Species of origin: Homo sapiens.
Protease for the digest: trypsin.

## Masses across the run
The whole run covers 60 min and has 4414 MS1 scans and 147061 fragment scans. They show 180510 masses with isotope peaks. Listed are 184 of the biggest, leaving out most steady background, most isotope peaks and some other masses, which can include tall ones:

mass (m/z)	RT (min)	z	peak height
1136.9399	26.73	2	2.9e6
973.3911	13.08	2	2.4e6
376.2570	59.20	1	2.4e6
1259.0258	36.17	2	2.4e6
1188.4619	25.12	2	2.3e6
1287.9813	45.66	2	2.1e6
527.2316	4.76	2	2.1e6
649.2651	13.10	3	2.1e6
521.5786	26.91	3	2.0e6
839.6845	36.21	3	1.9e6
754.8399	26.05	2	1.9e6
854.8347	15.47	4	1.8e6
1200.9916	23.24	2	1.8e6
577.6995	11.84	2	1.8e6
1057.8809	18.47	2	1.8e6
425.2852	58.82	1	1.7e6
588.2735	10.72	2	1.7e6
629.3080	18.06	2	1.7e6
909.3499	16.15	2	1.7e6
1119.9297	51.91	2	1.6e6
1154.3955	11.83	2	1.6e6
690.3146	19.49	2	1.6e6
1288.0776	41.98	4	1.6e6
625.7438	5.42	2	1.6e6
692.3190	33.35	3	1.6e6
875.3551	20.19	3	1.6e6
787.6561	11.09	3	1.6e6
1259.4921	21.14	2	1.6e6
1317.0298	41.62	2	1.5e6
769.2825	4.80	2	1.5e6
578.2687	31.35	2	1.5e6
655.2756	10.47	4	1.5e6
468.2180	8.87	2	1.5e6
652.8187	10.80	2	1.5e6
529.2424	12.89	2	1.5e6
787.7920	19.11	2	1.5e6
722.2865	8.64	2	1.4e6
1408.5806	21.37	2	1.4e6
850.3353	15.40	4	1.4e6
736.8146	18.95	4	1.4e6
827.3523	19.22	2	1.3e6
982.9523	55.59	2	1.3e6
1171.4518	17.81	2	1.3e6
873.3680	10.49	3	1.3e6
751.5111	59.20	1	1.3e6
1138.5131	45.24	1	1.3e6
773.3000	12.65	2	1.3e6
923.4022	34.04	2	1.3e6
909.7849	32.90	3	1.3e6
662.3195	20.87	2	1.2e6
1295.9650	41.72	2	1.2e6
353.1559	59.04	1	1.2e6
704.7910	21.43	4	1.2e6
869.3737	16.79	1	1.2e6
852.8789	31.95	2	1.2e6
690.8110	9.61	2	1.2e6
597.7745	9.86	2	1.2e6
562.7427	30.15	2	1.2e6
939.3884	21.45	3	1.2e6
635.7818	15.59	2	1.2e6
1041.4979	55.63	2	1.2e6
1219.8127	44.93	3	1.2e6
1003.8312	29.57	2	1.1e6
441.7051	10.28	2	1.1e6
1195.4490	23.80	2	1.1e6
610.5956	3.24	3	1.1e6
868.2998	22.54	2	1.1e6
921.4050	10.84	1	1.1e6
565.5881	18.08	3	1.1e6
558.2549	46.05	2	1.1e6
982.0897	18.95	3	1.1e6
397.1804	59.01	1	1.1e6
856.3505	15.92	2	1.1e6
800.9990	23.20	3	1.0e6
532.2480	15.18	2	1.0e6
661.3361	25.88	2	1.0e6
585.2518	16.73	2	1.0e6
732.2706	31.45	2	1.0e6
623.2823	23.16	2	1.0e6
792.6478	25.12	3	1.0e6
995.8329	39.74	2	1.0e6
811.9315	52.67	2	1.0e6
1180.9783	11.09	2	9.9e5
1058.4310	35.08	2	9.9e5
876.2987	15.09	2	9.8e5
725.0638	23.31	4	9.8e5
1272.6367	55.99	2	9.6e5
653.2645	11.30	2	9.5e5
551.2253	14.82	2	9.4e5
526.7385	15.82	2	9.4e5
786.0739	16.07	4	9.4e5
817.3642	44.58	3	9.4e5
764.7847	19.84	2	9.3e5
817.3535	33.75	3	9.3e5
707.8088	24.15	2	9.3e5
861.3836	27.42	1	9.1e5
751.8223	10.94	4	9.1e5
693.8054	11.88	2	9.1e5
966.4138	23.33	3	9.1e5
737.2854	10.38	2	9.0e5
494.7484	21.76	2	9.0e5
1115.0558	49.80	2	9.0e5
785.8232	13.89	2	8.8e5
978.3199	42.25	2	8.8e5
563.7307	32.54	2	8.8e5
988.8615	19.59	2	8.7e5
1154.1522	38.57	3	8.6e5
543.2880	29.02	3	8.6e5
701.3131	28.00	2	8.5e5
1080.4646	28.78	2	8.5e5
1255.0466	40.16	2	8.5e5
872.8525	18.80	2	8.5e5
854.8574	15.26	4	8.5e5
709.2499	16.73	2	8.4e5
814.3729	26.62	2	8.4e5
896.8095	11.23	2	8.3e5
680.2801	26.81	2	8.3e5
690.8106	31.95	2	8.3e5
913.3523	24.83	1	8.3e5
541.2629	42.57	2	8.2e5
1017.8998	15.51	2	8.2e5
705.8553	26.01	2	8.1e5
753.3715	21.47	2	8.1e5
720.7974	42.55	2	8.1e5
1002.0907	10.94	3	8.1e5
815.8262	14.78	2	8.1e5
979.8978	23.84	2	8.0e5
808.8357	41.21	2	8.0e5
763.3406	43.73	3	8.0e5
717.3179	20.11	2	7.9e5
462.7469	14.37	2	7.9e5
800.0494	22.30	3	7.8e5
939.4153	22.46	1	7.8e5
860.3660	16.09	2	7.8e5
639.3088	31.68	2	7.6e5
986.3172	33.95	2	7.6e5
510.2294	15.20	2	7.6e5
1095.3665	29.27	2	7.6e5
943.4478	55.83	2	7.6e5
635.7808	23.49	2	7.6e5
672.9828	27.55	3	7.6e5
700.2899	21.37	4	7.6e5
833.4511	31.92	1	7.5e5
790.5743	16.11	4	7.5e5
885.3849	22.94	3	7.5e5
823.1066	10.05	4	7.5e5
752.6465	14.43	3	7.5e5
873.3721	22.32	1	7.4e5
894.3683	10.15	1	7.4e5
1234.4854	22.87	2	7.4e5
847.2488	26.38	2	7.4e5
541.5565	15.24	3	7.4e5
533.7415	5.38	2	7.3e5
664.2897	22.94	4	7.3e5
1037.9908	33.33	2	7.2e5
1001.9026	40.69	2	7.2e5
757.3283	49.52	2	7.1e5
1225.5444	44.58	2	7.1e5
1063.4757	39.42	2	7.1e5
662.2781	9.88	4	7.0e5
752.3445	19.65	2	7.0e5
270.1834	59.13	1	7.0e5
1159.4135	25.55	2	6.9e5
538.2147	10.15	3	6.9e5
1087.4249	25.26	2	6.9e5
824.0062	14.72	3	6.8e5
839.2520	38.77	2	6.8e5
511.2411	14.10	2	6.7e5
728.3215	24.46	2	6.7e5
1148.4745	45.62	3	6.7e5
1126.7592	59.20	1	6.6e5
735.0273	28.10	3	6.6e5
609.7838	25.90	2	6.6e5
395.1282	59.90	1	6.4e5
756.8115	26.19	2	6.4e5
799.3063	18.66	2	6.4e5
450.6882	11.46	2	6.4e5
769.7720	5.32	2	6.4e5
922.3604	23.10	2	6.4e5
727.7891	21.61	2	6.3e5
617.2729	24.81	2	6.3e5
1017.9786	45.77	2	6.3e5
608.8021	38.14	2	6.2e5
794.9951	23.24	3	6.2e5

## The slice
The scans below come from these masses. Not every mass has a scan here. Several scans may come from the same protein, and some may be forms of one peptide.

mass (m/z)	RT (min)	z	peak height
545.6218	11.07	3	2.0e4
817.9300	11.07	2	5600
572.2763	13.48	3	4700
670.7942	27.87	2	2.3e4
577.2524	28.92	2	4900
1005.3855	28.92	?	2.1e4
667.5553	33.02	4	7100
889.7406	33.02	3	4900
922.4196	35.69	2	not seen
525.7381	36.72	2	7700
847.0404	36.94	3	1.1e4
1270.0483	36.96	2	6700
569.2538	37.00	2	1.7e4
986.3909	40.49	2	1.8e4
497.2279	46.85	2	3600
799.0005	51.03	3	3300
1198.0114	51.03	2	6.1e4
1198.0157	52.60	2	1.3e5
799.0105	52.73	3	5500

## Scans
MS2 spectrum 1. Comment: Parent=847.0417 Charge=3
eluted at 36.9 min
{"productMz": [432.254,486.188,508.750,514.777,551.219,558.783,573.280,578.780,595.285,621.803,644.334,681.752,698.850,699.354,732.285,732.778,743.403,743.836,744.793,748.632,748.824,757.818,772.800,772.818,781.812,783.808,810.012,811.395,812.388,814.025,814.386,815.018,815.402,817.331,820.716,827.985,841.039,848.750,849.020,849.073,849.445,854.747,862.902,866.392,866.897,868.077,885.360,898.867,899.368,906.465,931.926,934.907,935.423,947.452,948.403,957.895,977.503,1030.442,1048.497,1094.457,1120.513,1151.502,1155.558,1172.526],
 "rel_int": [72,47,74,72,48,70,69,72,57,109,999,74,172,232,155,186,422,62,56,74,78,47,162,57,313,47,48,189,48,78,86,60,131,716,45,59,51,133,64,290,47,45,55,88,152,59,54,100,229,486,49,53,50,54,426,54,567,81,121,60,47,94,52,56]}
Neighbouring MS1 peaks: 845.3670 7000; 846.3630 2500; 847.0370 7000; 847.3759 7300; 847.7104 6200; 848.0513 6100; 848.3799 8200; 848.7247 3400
What each peak is:
432.25	y4
644.33	y6 +PD
743.40	y7 +V
906.47	y8 +Y
977.50	y9 +A
1030.44	y18 2+
1094.46	y19 2+ +Q
595.29	b5
681.75	b11 2+
732.29	b12 2+ +T
781.81	b13 2+ +V
817.33	b14 2+ +A
898.87	b15 2+ +Y
948.40	b16 2+ +V
772.82	b13-H2O 2+
814.39	prec-H3PO4 3+
841.04	prec-H2O 3+
Proposed peptides: {"THIQDNHDGTY[Phospho]TVAYVPDVTGR": 0.90}
From: Filamin-A (FLNA, P21333)

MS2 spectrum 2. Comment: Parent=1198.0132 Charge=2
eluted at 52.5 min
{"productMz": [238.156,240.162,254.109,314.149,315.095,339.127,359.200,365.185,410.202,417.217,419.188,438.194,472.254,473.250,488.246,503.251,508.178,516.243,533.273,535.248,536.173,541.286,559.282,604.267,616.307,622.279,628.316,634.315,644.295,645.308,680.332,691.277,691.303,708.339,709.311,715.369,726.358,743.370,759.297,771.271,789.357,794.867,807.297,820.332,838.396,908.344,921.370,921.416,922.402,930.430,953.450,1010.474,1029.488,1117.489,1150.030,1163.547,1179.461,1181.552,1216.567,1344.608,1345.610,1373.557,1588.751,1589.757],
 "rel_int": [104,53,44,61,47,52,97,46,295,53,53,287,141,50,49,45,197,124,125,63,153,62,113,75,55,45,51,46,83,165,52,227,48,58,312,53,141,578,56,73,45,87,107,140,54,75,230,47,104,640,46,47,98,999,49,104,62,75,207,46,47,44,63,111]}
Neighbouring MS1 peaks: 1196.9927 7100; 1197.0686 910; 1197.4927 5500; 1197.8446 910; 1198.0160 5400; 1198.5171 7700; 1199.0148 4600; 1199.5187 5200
What each peak is:
359.20	y3 +PSR
691.28	y6 +GC[Carbamidomethyl]D
820.33	y7 +E
921.37	y8 +T
1117.49	y10 +PV
1216.57	y11 +V
1344.61	y12 +Q
1588.75	y14 +PF
794.87	y14 2+
838.40	y15 2+ +S
930.43	y17 2+ +PS
536.17	b5
807.30	b8 +PSS
1179.46	b11 +PFQ
921.42	y17-H2O 2+
339.13	b4-H3PO4
438.19	b5-H3PO4
535.25	b6-H3PO4
622.28	b7-H3PO4
709.31	b8-H3PO4
953.45	b10-H3PO4
508.18	a5
419.19	int. SSPF
472.25	int. PFQV
516.24	int. PSSPF
1345.61	y12 isotope
1589.76	y14 isotope
Proposed peptides: {"DGS[Phospho]PVPSSPFQVPVTEGC[Carbamidomethyl]DPSR": 0.99}
From: Filamin-A (FLNA, P21333)

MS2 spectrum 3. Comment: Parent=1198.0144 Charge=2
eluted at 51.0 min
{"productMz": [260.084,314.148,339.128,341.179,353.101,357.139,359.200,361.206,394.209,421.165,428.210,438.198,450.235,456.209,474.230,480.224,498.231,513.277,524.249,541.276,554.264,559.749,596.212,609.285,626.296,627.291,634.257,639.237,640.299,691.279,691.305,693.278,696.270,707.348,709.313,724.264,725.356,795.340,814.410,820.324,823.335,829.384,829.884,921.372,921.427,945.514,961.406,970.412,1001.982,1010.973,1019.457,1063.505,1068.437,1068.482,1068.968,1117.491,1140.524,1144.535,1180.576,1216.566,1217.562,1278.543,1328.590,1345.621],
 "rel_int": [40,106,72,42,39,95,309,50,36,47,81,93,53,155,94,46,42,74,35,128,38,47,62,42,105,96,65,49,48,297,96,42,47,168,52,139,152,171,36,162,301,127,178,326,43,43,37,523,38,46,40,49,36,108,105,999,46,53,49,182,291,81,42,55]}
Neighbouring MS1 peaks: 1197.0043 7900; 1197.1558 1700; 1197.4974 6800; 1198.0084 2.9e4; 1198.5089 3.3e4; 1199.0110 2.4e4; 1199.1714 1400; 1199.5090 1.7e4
The same precursor as scan 2. A modification may sit on another residue here, which would move the fragments between the two sites. The peaks in common include that scan's y3, y6, y7, y8, y10 and y11.
What each peak is:
359.20	y3 +PSR
474.23	y4 +D
634.26	y5 +C[Carbamidomethyl]
691.28	y6 +G
820.32	y7 +E
921.37	y8 +T
1117.49	y10 +PV
1216.57	y11 +V
970.41	y17 2+
1068.48	y19 2+ +PV
1140.52	y21 2+ +GS
260.08	b3 +DGS
357.14	b4 +P
456.21	b5 +V
640.30	b7 +PS
1278.54	b12
829.38	y15-H3PO4 2+
921.43	y17-H3PO4 2+
961.41	y17-H2O 2+
339.13	b4-H2O
438.20	b5-H2O
709.31	b8-H3PO4
1180.58	b12-H3PO4
428.21	a5
341.18	int. GSPV
596.21	int. PSS[Phospho]PF
724.26	int. PSS[Phospho]PFQ
829.88	y15-H3PO4 2+ isotope
Proposed peptides: {"DGSPVPSS[Phospho]PFQVPVTEGC[Carbamidomethyl]DPSR": 0.98}
From: Filamin-A (FLNA, P21333)

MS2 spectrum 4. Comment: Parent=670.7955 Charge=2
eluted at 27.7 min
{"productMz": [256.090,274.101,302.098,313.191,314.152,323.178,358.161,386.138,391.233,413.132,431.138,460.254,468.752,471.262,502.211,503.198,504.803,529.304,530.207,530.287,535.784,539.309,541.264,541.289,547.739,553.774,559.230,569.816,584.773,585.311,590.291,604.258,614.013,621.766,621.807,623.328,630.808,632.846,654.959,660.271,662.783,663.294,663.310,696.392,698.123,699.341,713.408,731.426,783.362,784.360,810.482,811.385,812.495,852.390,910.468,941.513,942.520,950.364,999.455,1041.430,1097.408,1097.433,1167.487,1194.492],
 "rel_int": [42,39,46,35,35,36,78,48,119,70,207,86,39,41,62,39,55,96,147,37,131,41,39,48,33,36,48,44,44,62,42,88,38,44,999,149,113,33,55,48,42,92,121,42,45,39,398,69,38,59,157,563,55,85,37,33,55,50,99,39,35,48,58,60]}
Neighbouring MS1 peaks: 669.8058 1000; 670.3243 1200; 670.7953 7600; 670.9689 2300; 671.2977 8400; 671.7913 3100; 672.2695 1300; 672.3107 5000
What each peak is:
391.23	y3 +PFK
811.39	y6 +PRS[Phospho]
584.77	y9 2+ +EEV
302.10	b3 +GDE
431.14	b4 +E
530.21	b5 +V
783.36	b7 +PR
950.36	b8 +S[Phospho]
1194.49	b10 +PF
460.25	y4-H3PO4
713.41	y6-H3PO4
941.51	y8-H3PO4
471.26	y8-H3PO4 2+
535.78	y9-H3PO4 2+
413.13	b4-H2O
852.39	b8-H3PO4
274.10	a3
502.21	a5
621.81	prec-H3PO4 2+
358.16	int. EEV
Proposed peptides: {"GDEEVPRS[Phospho]PFK": 0.99}
From: Filamin-A (FLNA, P21333)

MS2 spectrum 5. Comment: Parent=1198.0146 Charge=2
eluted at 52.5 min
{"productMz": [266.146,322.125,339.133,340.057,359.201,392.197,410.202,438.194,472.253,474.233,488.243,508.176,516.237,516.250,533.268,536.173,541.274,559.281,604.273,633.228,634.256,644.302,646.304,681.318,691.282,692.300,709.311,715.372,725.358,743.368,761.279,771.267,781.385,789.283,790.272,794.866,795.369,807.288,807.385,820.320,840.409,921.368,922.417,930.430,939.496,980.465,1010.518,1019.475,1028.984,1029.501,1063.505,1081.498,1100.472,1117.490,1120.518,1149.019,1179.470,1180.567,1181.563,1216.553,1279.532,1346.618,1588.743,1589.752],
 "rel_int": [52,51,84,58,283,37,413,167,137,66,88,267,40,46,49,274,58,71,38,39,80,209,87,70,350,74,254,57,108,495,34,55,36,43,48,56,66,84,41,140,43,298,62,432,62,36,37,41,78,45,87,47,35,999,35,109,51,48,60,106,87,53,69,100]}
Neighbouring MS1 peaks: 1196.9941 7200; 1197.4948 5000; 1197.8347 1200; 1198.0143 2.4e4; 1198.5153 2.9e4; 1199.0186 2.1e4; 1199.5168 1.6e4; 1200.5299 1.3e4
The same precursor as scan 3, but 2 min later. A modification may sit on another residue here, which would move the fragments between the two sites. Recurring here: scan 3's y3, y4, y5, y6, y7, y8, y10 and y11.
What each peak is:
359.20	y3 +PSR
474.23	y4 +D
634.26	y5 +C[Carbamidomethyl]
691.28	y6 +G
820.32	y7 +E
921.37	y8 +T
1117.49	y10 +PV
1216.55	y11 +V
1588.74	y14 +PFQ
794.87	y14 2+
930.43	y17 2+ +PSS
340.06	b3 +DGS[Phospho]
536.17	b5 +PV
633.23	b6 +P
807.29	b8 +SS
1179.47	b11 +PFQ
1100.47	y10-NH3
1019.48	y19-H2O 2+
339.13	b4-H3PO4
438.19	b5-H3PO4
709.31	b8-H3PO4
789.28	b8-H2O
1081.50	b11-H3PO4
1180.57	b12-H3PO4
508.18	a5
1149.02	prec-H3PO4 2+
472.25	int. PFQV
644.30	int. PSSPFQ
795.37	y14 2+ isotope
1181.56	b12-H3PO4 isotope
1589.75	y14 isotope
Proposed peptides: {"DGS[Phospho]PVPSSPFQVPVTEGC[Carbamidomethyl]DPSR": 0.99}
From: Filamin-A (FLNA, P21333)

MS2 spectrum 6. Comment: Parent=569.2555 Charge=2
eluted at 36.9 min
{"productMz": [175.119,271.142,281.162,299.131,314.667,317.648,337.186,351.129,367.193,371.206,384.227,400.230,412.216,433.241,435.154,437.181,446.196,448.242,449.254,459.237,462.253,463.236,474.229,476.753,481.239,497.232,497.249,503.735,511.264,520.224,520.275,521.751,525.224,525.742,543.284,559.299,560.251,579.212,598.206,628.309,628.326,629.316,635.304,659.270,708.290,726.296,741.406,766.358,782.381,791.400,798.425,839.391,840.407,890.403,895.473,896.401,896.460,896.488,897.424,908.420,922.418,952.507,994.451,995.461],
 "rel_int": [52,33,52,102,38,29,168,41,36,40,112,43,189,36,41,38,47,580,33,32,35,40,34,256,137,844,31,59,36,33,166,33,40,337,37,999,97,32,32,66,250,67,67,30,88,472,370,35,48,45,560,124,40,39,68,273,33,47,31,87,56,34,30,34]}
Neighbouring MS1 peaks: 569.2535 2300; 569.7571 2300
What each peak is:
175.12	y1 +R
462.25	y4 +GMV
559.30	y5 +P
726.30	y6 +S[Phospho]
839.39	y7 +L
896.40	y8 +G
497.23	y9 2+ +P
525.74	y10 2+ +G
299.13	b4
412.22	b5 +L
579.21	b6 +S[Phospho]
628.33	y6-H3PO4
708.29	y6-H2O
314.67	y6-H3PO4 2+
741.41	y7-H3PO4
371.21	y7-H3PO4 2+
798.43	y8-H3PO4
895.47	y9-H3PO4
448.24	y9-H3PO4 2+
952.51	y10-H3PO4
476.75	y10-H3PO4 2+
481.24	b6-H3PO4
635.30	b8-H3PO4
766.36	b9-H3PO4
520.28	prec-H3PO4 2+
560.25	prec-H2O 2+
Proposed peptides: {"SGPGLS[Phospho]PGMVR": 0.99}
From: Filamin-A (FLNA, P21333)

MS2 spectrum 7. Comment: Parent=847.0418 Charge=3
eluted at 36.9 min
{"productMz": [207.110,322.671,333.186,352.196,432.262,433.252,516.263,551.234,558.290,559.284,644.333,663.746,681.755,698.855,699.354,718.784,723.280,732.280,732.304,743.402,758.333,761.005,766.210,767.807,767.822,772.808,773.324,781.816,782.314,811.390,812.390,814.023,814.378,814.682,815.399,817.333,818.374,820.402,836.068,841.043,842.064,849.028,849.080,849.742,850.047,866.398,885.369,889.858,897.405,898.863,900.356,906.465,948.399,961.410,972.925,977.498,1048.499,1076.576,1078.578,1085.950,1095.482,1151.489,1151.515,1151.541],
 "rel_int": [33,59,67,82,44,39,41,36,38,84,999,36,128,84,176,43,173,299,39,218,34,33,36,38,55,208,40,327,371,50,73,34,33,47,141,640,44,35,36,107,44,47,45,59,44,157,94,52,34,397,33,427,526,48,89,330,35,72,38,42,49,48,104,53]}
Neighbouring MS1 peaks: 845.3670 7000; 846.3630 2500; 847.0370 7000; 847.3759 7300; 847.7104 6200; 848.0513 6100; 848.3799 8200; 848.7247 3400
The same precursor as scan 1 and at about the same time. The peaks in common include that scan's b13 2+, b14 2+, b15 2+, b16 2+, y6, y7, y8 and y9.
What each peak is:
333.19	y3 +TGR
644.33	y6 +PDV
322.67	y6 2+
743.40	y7 +V
906.47	y8 +Y
977.50	y9 +A
1076.58	y10 +V
972.93	y17 2+
352.20	b3 +THI
961.41	b8
681.76	b11 2+ +GTY[Phospho]
732.28	b12 2+ +T
781.82	b13 2+ +V
817.33	b14 2+ +A
898.86	b15 2+ +Y
948.40	b16 2+ +V
1085.95	y19-NH3 2+
551.23	b10-H2O 2+
723.28	b12-H2O 2+
772.81	b13-H2O 2+
889.86	b15-H2O 2+
814.38	prec-H3PO4 3+
841.04	prec-H2O 3+
782.31	b13 2+ isotope
Proposed peptides: {"THIQDNHDGTY[Phospho]TVAYVPDVTGR": 0.95}
From: Filamin-A (FLNA, P21333)

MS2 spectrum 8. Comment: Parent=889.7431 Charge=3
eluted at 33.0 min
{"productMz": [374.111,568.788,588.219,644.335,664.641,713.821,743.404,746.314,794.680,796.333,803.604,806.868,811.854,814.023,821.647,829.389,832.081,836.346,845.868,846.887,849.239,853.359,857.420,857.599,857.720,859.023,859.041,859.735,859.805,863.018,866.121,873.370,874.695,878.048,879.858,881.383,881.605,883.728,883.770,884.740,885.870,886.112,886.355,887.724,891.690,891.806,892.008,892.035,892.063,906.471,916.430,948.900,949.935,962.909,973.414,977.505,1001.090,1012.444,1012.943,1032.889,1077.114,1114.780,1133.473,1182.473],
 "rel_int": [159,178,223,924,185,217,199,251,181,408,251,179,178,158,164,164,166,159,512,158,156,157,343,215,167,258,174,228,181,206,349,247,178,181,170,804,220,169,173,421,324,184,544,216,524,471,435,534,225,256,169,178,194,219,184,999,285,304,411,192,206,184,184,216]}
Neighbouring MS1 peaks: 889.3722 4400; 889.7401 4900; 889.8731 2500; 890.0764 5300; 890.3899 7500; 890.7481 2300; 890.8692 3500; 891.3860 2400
Relative to scan 7, the neutral mass is about 128.10 Da heavier. The peaks in common include scan 7's y6, y7, y8 and y9. Shifted by that mass, divided by the ion's charge: scan 7's b12 2+ to 796.33 (b13 2+ here), b13 2+ to 845.87 (b14 2+ here), b14 2+ to 881.38 (b15 2+ here), b15 2+ to 962.91 (b16 2+ here), b16 2+ to 1012.44 (b17 2+ here).
What each peak is:
644.34	y6
743.40	y7 +V
906.47	y8 +Y
977.51	y9 +A
796.33	b13 2+
845.87	b14 2+ +V
881.38	b15 2+ +A
962.91	b16 2+ +Y
1012.44	b17 2+ +V
883.73	prec-H2O 3+
1012.94	b17 2+ isotope
Proposed peptides: {"KTHIQDNHDGTY[Phospho]TVAYVPDVTGR": 0.60}
From: Filamin-A (FLNA, P21333), if the peptide is right

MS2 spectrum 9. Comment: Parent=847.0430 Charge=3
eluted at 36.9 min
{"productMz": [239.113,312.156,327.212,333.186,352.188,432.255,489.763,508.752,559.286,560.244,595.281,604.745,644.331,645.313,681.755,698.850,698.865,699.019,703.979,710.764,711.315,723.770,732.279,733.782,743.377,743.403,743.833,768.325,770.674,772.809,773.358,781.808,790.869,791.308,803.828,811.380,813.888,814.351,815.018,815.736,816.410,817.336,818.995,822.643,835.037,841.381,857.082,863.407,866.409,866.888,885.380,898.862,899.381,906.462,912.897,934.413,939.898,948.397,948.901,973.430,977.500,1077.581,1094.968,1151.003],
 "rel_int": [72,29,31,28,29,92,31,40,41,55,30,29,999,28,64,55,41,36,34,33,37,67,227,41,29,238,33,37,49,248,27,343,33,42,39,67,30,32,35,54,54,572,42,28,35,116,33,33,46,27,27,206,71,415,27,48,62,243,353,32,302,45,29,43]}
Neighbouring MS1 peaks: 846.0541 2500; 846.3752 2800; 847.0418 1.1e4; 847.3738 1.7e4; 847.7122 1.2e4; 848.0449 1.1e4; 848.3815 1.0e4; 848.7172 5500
The same precursor as scan 7 and at about the same time. Shared peaks include scan 7's b14 2+, b15 2+, b16 2+, y3, y6, y7, y8 and y9.
What each peak is:
333.19	y3 +TGR
432.26	y4 +V
644.33	y6 +PD
743.40	y7 +V
906.46	y8 +Y
977.50	y9 +A
1151.00	y20 2+
239.11	b2 +TH
595.28	b5 +IQD
560.24	b10 2+
681.76	b11 2+ +Y[Phospho]
732.28	b12 2+ +T
781.81	b13 2+ +V
817.34	b14 2+ +A
898.86	b15 2+ +Y
948.40	b16 2+ +V
723.77	b12-NH3 2+
772.81	b13-H2O 2+
1094.97	b19-H2O 2+
312.16	int. VPD
948.90	b16 2+ isotope
Proposed peptides: {"THIQDNHDGTY[Phospho]TVAYVPDVTGR": 0.98}
From: Filamin-A (FLNA, P21333)

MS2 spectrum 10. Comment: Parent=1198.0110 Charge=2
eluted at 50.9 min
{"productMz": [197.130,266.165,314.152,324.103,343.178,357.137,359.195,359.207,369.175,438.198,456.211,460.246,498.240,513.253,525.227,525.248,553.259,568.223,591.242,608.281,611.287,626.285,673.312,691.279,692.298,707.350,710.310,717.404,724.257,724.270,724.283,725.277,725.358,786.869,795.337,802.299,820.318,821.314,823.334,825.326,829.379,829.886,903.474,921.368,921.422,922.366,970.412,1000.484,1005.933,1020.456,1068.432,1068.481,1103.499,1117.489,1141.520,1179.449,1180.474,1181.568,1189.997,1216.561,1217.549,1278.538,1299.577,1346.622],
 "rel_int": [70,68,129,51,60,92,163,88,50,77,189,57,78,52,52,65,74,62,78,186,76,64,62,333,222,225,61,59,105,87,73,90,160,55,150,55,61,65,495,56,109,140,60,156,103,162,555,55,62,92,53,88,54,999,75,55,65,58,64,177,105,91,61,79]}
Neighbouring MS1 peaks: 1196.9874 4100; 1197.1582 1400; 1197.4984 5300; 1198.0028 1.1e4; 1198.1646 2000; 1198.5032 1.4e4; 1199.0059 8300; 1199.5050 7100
The same precursor as scan 2, but 2 min earlier. A modification may sit on another residue here, which would move the fragments between the two sites. The peaks in common include scan 2's b11, y3, y6, y7, y8, y10 and y11.
What each peak is:
359.21	y3 +PSR
691.28	y6 +GC[Carbamidomethyl]D
820.32	y7 +E
921.37	y8 +T
1020.46	y9 +V
1117.49	y10 +P
1216.56	y11 +V
970.41	y17 2+
1068.48	y19 2+ +PV
357.14	b4
456.21	b5 +V
553.26	b6 +P
1179.45	b11
1278.54	b12 +V
802.30	y7-H2O
829.38	y15-H3PO4 2+
921.42	y17-H3PO4 2+
1103.50	y20-NH3 2+
438.20	b5-H2O
724.27	int. PSS[Phospho]PFQ
821.31	y7 isotope
829.89	y15-H3PO4 2+ isotope
922.37	y8 isotope
Proposed peptides: {"DGSPVPSS[Phospho]PFQVPVTEGC[Carbamidomethyl]DPSR": 0.95, "DGSPVPS[Phospho]SPFQVPVTEGC[Carbamidomethyl]DPSR": 0.05}
From: Filamin-A (FLNA, P21333)

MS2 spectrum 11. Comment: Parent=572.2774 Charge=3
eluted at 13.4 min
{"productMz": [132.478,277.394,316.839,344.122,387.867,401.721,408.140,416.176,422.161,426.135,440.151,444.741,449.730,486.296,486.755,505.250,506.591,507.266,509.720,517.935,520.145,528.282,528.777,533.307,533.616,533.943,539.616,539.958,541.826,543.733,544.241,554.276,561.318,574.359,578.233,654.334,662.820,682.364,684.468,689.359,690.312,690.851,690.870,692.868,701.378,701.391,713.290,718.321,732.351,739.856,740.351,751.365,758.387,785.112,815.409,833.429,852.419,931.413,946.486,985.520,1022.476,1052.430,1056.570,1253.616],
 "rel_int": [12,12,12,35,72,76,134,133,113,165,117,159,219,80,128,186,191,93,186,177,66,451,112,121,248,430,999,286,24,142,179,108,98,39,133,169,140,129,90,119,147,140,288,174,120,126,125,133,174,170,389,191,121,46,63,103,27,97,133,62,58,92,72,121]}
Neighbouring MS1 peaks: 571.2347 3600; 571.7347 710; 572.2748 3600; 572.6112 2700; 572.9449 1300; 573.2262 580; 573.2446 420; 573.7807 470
What each peak is:
486.30	y4
701.39	y6 +TN
401.72	y7 2+ +T
662.82	y12 2+
739.86	y14 2+ +GP
561.32	b6
689.36	b7 +Q
528.78	y10-H3PO4 2+
690.87	y14-H3PO4 2+
758.39	b8-H3PO4
815.41	b9-H3PO4
539.62	prec-H3PO4 3+
Proposed peptides: {"VHGPGIQS[Phospho]GTTNKPNK": 0.95}
From: Filamin-A (FLNA, P21333)

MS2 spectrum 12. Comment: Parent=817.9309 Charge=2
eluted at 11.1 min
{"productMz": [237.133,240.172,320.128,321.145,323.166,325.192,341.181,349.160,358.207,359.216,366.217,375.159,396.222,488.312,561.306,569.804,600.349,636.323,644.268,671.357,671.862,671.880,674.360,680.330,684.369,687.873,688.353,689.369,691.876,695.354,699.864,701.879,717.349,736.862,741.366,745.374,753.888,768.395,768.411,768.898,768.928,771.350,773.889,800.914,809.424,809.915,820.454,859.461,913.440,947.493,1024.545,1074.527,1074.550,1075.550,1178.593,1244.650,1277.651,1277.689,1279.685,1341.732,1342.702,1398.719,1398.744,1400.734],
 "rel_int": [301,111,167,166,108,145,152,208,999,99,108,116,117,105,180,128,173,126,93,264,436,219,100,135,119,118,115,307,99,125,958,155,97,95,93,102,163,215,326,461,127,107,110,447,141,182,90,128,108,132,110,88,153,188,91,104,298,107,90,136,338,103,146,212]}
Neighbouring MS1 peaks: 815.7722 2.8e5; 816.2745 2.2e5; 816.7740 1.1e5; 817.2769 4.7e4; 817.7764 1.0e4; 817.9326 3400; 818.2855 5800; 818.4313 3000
Relative to scan 11, the neutral mass is about 79.96 Da lighter. Recurring here: scan 11's b6 and b7. Shifted by that mass, divided by the ion's charge: that scan's y14 2+ to 699.86.
What each peak is:
358.21	y3 +PNK
600.35	y5 +NK
859.46	y8 +GTT
1074.55	y10 +QS
1244.65	y12 +GI
671.36	y13 2+ +P
1398.74	y14 +G
699.86	y14 2+
768.40	y15 2+ +H
237.13	b2 +VH
561.31	b6
689.37	b7 +Q
1277.65	b13
341.18	y3-NH3
684.37	y6-NH3
809.42	prec-NH3 2+
349.16	int. HGPG
396.22	int. PGIQ
1075.55	y10 isotope
Proposed peptides: {"VHGPGIQSGTTNKPNK": 0.99}
From: Filamin-A (FLNA, P21333)

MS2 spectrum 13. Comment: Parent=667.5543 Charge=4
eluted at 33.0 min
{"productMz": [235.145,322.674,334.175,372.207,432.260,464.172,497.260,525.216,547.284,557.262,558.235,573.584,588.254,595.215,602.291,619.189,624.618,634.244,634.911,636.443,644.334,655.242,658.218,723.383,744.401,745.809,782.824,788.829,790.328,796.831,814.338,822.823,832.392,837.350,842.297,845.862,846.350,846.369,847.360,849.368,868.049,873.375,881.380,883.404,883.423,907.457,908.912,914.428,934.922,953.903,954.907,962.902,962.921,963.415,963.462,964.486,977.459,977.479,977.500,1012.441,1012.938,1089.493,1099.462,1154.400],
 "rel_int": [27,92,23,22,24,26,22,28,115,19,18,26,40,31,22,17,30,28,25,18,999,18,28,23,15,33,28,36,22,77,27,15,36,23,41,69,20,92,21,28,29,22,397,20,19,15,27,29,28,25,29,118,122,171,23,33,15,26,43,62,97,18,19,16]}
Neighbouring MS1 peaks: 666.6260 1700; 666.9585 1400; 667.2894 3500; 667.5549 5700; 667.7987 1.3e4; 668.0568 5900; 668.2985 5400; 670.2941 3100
Compared with scan 9, this peptide measures about 128.08 Da heavier. Shared peaks include that scan's y4, y6 and y9. Shifted by that mass, divided by the ion's charge: that scan's b11 2+ to 745.81 (b12 2+ here), b13 2+ to 845.86 (b14 2+ here), b14 2+ to 881.38 (b15 2+ here), b15 2+ to 962.92 (b16 2+ here), b16 2+ to 1012.44 (b17 2+ here).
What each peak is:
432.26	y4
547.28	y5 +D
644.33	y6 +P
322.67	y6 2+
372.21	y7 2+ +V
977.50	y9 +AY
723.38	b6
1089.49	b9 +NHD
745.81	b12 2+ +GTY[Phospho]
845.86	b14 2+ +TV
881.38	b15 2+ +A
962.92	b16 2+ +Y
1012.44	b17 2+ +V
837.35	b14-NH3 2+
953.90	b16-H2O 2+
334.18	int. VAY
846.37	b14 2+ isotope
963.42	b16 2+ isotope
1012.94	b17 2+ isotope
Proposed peptides: {"KTHIQDNHDGTY[Phospho]TVAYVPDVTGR": 0.65, "KTHIQDNHDGT[Phospho]YTVAYVPDVTGR": 0.15, "KTHIQDNHDGTYT[Phospho]VAYVPDVTGR": 0.05}
From: Filamin-A (FLNA, P21333)

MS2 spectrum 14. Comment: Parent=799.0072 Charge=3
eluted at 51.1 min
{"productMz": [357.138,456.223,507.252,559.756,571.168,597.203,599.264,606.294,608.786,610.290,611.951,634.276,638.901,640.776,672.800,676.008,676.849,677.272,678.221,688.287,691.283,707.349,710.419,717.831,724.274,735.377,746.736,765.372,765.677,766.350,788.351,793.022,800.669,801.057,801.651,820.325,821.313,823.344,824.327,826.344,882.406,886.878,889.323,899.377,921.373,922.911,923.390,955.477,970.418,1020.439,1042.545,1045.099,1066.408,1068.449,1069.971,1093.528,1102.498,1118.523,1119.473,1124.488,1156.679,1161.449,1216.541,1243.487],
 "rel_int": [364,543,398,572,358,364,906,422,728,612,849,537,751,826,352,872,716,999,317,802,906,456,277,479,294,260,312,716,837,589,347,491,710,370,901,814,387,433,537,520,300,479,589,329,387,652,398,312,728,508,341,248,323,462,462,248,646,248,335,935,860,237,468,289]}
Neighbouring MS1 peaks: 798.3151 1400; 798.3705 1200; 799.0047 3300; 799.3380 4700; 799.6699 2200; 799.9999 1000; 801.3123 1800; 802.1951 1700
Same neutral mass as scan 10, at another charge and at about the same time. The peaks in common include scan 10's b4, y6, y7, y8, y9 and y17 2+.
What each peak is:
691.28	y6
820.33	y7 +E
921.37	y8 +T
1020.44	y9 +V
608.79	y11 2+ +VP
970.42	y17 2+
357.14	b4
456.22	y4-H2O
1161.45	b11-H2O
766.35	prec-H3PO4 3+
793.02	prec-H2O 3+
724.27	int. PSS[Phospho]PFQ
Proposed peptides: {"DGSPVPSS[Phospho]PFQVPVTEGC[Carbamidomethyl]DPSR": 0.70, "DGSPVPS[Phospho]SPFQVPVTEGC[Carbamidomethyl]DPSR": 0.15}
From: Filamin-A (FLNA, P21333)

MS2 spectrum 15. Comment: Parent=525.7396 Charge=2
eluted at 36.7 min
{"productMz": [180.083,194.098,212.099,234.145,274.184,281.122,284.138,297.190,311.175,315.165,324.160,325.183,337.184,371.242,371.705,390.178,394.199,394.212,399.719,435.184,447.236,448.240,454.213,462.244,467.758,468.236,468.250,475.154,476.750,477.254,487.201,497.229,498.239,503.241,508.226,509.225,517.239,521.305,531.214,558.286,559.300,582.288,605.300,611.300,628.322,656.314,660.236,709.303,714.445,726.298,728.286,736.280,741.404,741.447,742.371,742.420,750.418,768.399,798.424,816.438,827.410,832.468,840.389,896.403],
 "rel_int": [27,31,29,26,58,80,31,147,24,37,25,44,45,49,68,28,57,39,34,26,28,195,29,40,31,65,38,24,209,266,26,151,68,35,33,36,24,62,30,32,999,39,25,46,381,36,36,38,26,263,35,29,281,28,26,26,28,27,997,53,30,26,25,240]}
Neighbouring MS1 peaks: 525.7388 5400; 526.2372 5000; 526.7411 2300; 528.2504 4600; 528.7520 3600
Compared with scan 6, this peptide measures about 87.03 Da lighter. Recurring here: scan 6's y4, y5, y6, y8 and y9 2+. Moved by the same mass: scan 6's b4 to 212.10 (b3 here), b5 to 325.18 (b4 here).
What each peak is:
274.18	y2 +VR
462.24	y4 +GM
559.30	y5 +P
726.30	y6 +S[Phospho]
896.40	y8 +GL
497.23	y9 2+ +P
212.10	b3 +GPG
325.18	b4 +L
628.32	y6-H3PO4
741.40	y7-H3PO4
798.42	y8-H3PO4
399.72	y8-H3PO4 2+
448.24	y9-H3PO4 2+
394.21	b5-H3PO4
297.19	a4
476.75	prec-H3PO4 2+
517.24	prec-NH3 2+
Proposed peptides: {"GPGLS[Phospho]PGMVR": 0.99}
From: Filamin-A (FLNA, P21333)

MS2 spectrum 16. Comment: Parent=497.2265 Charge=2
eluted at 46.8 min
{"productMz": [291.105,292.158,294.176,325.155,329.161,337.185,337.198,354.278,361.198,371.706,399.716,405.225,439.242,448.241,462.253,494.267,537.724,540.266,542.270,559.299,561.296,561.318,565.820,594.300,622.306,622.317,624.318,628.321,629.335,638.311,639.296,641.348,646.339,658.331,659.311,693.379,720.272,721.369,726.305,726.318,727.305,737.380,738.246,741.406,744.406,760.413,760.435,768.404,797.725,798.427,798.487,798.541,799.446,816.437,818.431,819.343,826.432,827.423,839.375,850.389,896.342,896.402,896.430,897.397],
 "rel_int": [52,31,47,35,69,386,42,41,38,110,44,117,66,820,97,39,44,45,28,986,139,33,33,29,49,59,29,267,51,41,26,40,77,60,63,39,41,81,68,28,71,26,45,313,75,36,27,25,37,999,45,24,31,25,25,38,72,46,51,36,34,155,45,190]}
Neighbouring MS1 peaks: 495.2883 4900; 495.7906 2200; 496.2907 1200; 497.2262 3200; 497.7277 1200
Compared with scan 15, this peptide measures about 57.03 Da lighter. The peaks in common include scan 15's y4, y5, y6 and y8.
What each peak is:
405.23	y3 +MVR
462.25	y4 +G
559.30	y5 +P
726.31	y6 +S[Phospho]
839.38	y7 +L
896.40	y8 +G
720.27	b7
819.34	b8 +V
542.27	y5-NH3
628.32	y6-H3PO4
741.41	y7-H3PO4
798.43	y8-H3PO4
399.72	y8-H3PO4 2+
337.19	b4-H3PO4
622.31	b7-H3PO4
721.37	b8-H3PO4
448.24	prec-H3PO4 2+
Proposed peptides: {"PGLS[Phospho]PGMVR": 0.99}
From: Filamin-A (FLNA, P21333)

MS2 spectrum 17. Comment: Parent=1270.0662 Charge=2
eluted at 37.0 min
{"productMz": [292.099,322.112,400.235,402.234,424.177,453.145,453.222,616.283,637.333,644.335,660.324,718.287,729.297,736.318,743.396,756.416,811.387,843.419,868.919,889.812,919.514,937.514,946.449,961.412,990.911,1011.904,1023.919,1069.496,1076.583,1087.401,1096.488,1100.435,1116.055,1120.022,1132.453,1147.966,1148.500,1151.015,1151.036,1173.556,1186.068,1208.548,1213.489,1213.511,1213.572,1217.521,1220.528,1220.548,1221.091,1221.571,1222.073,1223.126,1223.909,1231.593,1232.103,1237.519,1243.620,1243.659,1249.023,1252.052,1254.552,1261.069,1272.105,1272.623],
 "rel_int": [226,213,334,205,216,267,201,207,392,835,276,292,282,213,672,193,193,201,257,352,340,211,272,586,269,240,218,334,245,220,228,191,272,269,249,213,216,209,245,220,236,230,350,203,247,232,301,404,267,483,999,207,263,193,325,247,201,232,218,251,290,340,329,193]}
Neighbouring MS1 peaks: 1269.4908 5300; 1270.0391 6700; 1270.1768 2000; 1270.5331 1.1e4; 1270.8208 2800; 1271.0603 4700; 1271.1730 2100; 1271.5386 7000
What each peak is:
644.34	y6
743.40	y7 +V
1076.58	y10 +VAY
1151.02	y20 2+
961.41	b8
1221.09	prec-H3PO4 2+
1261.07	prec-H2O 2+
Proposed peptides: {"THIQDNHDGTYT[Phospho]VAYVPDVTGR": 0.40, "THIQDNHDGT[Phospho]YTVAYVPDVTGR": 0.10, "THIQDNHDGTY[Phospho]TVAYVPDVTGR": 0.05}
From: Filamin-A (FLNA, P21333), if the peptide is right

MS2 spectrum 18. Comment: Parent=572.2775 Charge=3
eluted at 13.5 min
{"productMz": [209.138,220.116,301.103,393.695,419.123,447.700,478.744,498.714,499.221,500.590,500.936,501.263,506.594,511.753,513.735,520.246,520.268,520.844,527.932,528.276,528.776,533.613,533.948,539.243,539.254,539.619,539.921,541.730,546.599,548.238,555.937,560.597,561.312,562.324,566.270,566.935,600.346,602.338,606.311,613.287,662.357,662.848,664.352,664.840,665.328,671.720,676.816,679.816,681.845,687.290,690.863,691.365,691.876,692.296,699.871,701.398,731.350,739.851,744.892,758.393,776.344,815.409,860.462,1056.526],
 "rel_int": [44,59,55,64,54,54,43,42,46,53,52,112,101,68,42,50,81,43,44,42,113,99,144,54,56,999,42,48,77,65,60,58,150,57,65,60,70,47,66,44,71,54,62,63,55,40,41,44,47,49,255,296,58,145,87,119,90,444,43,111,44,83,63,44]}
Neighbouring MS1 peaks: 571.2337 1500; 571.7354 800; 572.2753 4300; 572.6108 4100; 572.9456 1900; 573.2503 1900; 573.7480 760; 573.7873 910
The same precursor as scan 11 and at about the same time. The peaks in common include scan 11's b6, y6 and y14 2+.
What each peak is:
600.35	y5
701.40	y6 +T
513.74	y9 2+ +S[Phospho]GT
739.85	y14 2+
539.25	y15 3+ +H
561.31	b6
1056.53	y10-H3PO4
528.78	y10-H3PO4 2+
662.36	y13-H3PO4 2+
690.86	y14-H3PO4 2+
731.35	y14-NH3 2+
758.39	b8-H3PO4
815.41	b9-H3PO4
498.71	b10-H2O 2+
776.34	b15-NH3 2+
209.14	a2
539.62	prec-H3PO4 3+
566.27	prec-H2O 3+
691.37	y14-H3PO4 2+ isotope
Proposed peptides: {"VHGPGIQS[Phospho]GTTNKPNK": 0.75, "VHGPGIQSGT[Phospho]TNKPNK": 0.20}
From: Filamin-A (FLNA, P21333)

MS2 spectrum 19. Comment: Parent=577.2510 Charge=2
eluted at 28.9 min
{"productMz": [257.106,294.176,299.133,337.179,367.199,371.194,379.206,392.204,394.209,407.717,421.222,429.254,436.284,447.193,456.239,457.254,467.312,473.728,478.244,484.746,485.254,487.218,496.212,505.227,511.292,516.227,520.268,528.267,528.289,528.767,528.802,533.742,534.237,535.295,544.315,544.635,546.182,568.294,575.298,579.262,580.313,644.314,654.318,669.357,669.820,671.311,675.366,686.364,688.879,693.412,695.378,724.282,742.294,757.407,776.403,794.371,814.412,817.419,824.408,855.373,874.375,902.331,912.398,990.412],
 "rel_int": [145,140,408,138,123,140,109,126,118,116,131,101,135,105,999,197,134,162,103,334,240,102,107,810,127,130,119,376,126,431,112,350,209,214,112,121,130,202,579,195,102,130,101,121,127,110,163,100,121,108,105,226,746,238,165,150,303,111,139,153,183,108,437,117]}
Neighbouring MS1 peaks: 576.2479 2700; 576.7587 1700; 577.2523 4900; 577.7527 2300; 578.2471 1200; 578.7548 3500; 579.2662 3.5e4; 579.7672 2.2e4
Relative to scan 6, the neutral mass is about 15.99 Da heavier. Recurring here: that scan's b4. Shifted by that mass: that scan's y4 to 478.24, y5 to 575.30, y6 to 742.29, y7 to 855.37, y8 to 912.40.
What each peak is:
421.22	y3 +M[Oxidation]VR
478.24	y4 +G
575.30	y5 +P
742.29	y6 +S[Phospho]
855.37	y7 +L
912.40	y8 +G
505.23	y9 2+ +P
533.74	y10 2+ +G
299.13	b4
644.31	y6-H3PO4
724.28	y6-H2O
757.41	y7-H3PO4
379.21	y7-H3PO4 2+
814.41	y8-H3PO4
407.72	y8-H3PO4 2+
456.24	y9-H3PO4 2+
484.75	y10-H3PO4 2+
394.21	b5-H2O
528.27	prec-H3PO4 2+
528.77	prec-H3PO4 2+ isotope
Proposed peptides: {"SGPGLS[Phospho]PGM[Oxidation]VR": 0.99}
From: Filamin-A (FLNA, P21333)

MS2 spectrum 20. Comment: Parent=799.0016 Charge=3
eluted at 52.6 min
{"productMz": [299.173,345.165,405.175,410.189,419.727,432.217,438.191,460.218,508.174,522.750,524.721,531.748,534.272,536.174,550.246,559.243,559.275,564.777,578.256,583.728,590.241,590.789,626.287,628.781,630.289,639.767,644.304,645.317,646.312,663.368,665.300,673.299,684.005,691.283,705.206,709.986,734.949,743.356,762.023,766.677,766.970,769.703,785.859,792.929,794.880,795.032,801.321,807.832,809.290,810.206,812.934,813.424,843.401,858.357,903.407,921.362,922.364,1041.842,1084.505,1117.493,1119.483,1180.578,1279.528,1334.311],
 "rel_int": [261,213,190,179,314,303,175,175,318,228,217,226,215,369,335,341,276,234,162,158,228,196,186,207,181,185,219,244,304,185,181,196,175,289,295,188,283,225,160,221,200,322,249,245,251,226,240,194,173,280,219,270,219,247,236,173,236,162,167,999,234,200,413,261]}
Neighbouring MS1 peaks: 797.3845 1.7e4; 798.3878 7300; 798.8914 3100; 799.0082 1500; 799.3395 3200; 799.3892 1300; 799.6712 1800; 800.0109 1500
The same neutral mass as scan 10, in a different charge state, but 2 min later. A modification may sit on another residue here, which would move the fragments between the two sites. The peaks in common include scan 10's y6, y8 and y10.
What each peak is:
691.28	y6
921.36	y8 +TE
1117.49	y10 +PV
559.24	y10 2+
794.88	y14 2+
536.17	b5
550.25	y10-H2O 2+
785.86	y14-H2O 2+
438.19	b5-H3PO4
1180.58	b12-H3PO4
460.22	int. SPFQ
644.30	int. PSSPFQ
Proposed peptides: {"DGS[Phospho]PVPSSPFQVPVTEGC[Carbamidomethyl]DPSR": 0.55}
From: Filamin-A (FLNA, P21333), if the peptide is right

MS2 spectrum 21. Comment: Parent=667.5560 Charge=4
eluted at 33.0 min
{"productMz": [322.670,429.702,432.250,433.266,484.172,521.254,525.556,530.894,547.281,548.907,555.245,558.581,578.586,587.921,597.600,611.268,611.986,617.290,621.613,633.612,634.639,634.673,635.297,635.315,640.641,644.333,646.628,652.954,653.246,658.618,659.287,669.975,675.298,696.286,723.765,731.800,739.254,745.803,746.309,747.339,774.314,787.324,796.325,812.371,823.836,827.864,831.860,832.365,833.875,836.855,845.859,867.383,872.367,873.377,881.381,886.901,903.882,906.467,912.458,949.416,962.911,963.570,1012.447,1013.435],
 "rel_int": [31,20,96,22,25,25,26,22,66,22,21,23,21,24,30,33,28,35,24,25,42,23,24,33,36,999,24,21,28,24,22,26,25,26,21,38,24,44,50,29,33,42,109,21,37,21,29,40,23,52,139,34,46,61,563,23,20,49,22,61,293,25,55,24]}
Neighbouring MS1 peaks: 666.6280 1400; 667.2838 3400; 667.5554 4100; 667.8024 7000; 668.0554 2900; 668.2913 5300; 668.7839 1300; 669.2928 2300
Against scan 9, this peptide measures about 128.09 Da heavier. Recurring here: scan 9's y4, y6 and y8. Moved by the same mass, divided by the ion's charge: that scan's b11 2+ to 745.80 (b12 2+ here), b12 2+ to 796.33 (b13 2+ here), b13 2+ to 845.86 (b14 2+ here), b14 2+ to 881.38 (b15 2+ here), b15 2+ to 962.91 (b16 2+ here).
What each peak is:
432.25	y4
547.28	y5 +D
644.33	y6 +P
322.67	y6 2+
906.47	y8 +YV
745.80	b12 2+
796.33	b13 2+ +T
845.86	b14 2+ +V
881.38	b15 2+ +A
587.92	b15 3+
962.91	b16 2+ +Y
1012.45	b17 2+ +V
675.30	b17 3+
787.32	b13-H2O 2+
836.86	b14-H2O 2+
872.37	b15-H2O 2+
746.31	b12 2+ isotope
Proposed peptides: {"KTHIQDNHDGTY[Phospho]TVAYVPDVTGR": 0.85}
From: Filamin-A (FLNA, P21333)

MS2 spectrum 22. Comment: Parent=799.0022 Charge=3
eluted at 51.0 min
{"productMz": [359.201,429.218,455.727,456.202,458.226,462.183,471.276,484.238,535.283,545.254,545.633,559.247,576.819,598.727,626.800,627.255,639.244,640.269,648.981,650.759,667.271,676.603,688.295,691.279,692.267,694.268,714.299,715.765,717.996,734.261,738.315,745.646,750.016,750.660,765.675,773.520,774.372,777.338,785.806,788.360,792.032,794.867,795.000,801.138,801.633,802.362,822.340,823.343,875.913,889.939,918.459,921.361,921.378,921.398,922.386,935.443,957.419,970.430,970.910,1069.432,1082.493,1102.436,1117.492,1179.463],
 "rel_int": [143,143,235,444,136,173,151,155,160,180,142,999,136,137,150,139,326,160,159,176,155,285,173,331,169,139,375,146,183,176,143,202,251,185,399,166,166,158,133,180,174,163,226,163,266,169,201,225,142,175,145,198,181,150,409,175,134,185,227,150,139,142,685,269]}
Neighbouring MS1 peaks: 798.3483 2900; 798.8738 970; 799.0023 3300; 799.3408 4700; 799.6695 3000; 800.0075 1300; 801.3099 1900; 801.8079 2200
The same neutral mass as scan 10, in a different charge state and at about the same time. Shared peaks include that scan's b5, b11, y3, y6, y8 and y10.
What each peak is:
359.20	y3 +PSR
691.28	y6 +GC[Carbamidomethyl]D
921.38	y8 +TE
1117.49	y10 +PV
559.25	y10 2+
794.87	y14 2+
456.20	b5
1179.46	b11
484.24	int. PVTEG
Proposed peptides: {"DGSPVPSS[Phospho]PFQVPVTEGC[Carbamidomethyl]DPSR": 0.55, "DGSPVPS[Phospho]SPFQVPVTEGC[Carbamidomethyl]DPSR": 0.15, "DGS[Phospho]PVPSSPFQVPVTEGC[Carbamidomethyl]DPSR": 0.05}
From: Filamin-A (FLNA, P21333), if the peptide is right

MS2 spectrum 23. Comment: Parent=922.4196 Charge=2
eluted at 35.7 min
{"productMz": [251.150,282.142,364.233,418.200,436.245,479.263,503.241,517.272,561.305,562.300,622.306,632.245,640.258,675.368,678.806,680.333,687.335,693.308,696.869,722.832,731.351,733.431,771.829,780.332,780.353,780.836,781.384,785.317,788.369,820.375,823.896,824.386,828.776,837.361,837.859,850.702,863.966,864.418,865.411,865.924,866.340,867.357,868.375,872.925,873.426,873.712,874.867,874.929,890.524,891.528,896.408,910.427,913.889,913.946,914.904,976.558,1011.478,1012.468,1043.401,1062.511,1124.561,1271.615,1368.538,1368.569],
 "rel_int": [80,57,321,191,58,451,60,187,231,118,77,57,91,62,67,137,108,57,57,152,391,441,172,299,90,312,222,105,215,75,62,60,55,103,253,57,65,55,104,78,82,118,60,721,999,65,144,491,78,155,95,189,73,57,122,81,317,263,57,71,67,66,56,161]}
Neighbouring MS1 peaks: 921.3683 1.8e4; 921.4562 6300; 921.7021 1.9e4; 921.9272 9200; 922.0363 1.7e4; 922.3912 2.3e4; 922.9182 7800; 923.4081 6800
What each peak is:
418.20	y3 +QDR
517.27	y4 +V
680.33	y5 +Y
781.38	y6 +T
910.43	y7 +E
1011.48	y8 +T
1124.56	y9 +L
780.33	y13 2+
837.36	y14 2+ +N
731.35	y13-H3PO4 2+
771.83	y13-NH3 2+
788.37	y14-H3PO4 2+
823.90	y15-H3PO4 2+
622.31	b7-H3PO4
873.43	prec-H3PO4 2+
913.89	prec-NH3 2+
780.84	y13 2+ isotope
Proposed peptides: {"VANPS[Phospho]GNLTETYVQDR": 0.98}
From: Filamin-A (FLNA, P21333)

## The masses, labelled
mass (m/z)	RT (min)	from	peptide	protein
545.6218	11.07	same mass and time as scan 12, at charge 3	VHGPGIQSGTTNKPNK	FLNA
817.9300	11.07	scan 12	VHGPGIQSGTTNKPNK	FLNA
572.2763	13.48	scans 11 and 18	VHGPGIQS[Phospho]GTTNKPNK	FLNA
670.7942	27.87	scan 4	GDEEVPRS[Phospho]PFK	FLNA
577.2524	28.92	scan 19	SGPGLS[Phospho]PGM[Oxidation]VR	FLNA
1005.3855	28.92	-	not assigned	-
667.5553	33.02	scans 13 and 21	KTHIQDNHDGTY[Phospho]TVAYVPDVTGR	FLNA
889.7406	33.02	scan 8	KTHIQDNHDGTY[Phospho]TVAYVPDVTGR (uncertain)	FLNA, if the peptide is right
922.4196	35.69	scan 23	VANPS[Phospho]GNLTETYVQDR	FLNA
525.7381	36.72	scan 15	GPGLS[Phospho]PGMVR	FLNA
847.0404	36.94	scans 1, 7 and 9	THIQDNHDGTY[Phospho]TVAYVPDVTGR	FLNA
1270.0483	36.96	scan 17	THIQDNHDGTYT[Phospho]VAYVPDVTGR (only a guess)	FLNA, if the peptide is right
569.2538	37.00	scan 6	SGPGLS[Phospho]PGMVR	FLNA
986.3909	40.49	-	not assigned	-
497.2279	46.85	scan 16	PGLS[Phospho]PGMVR	FLNA
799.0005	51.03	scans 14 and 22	DGSPVPSS[Phospho]PFQVPVTEGC[Carbamidomethyl]DPSR (site uncertain)	FLNA
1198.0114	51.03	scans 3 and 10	DGSPVPSS[Phospho]PFQVPVTEGC[Carbamidomethyl]DPSR	FLNA
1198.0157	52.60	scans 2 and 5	DGS[Phospho]PVPSSPFQVPVTEGC[Carbamidomethyl]DPSR	FLNA
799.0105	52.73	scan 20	DGS[Phospho]PVPSSPFQVPVTEGC[Carbamidomethyl]DPSR (uncertain)	FLNA, if the peptide is right

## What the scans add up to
- Scans 1, 2, 3, 4, 5, 6, 7, 9, 10, 11, 12, 13, 14, 15, 16, 18, 19, 21 and 23: 9 peptides of Filamin-A (FLNA, P21333). These scans cover residues 1297-1312, 1336-1357, 1360-1375, 1454-1464, 1526-1536 and 1593-1615 of its 2647 residues. Scans 8, 17, 20 and 22 may belong here too.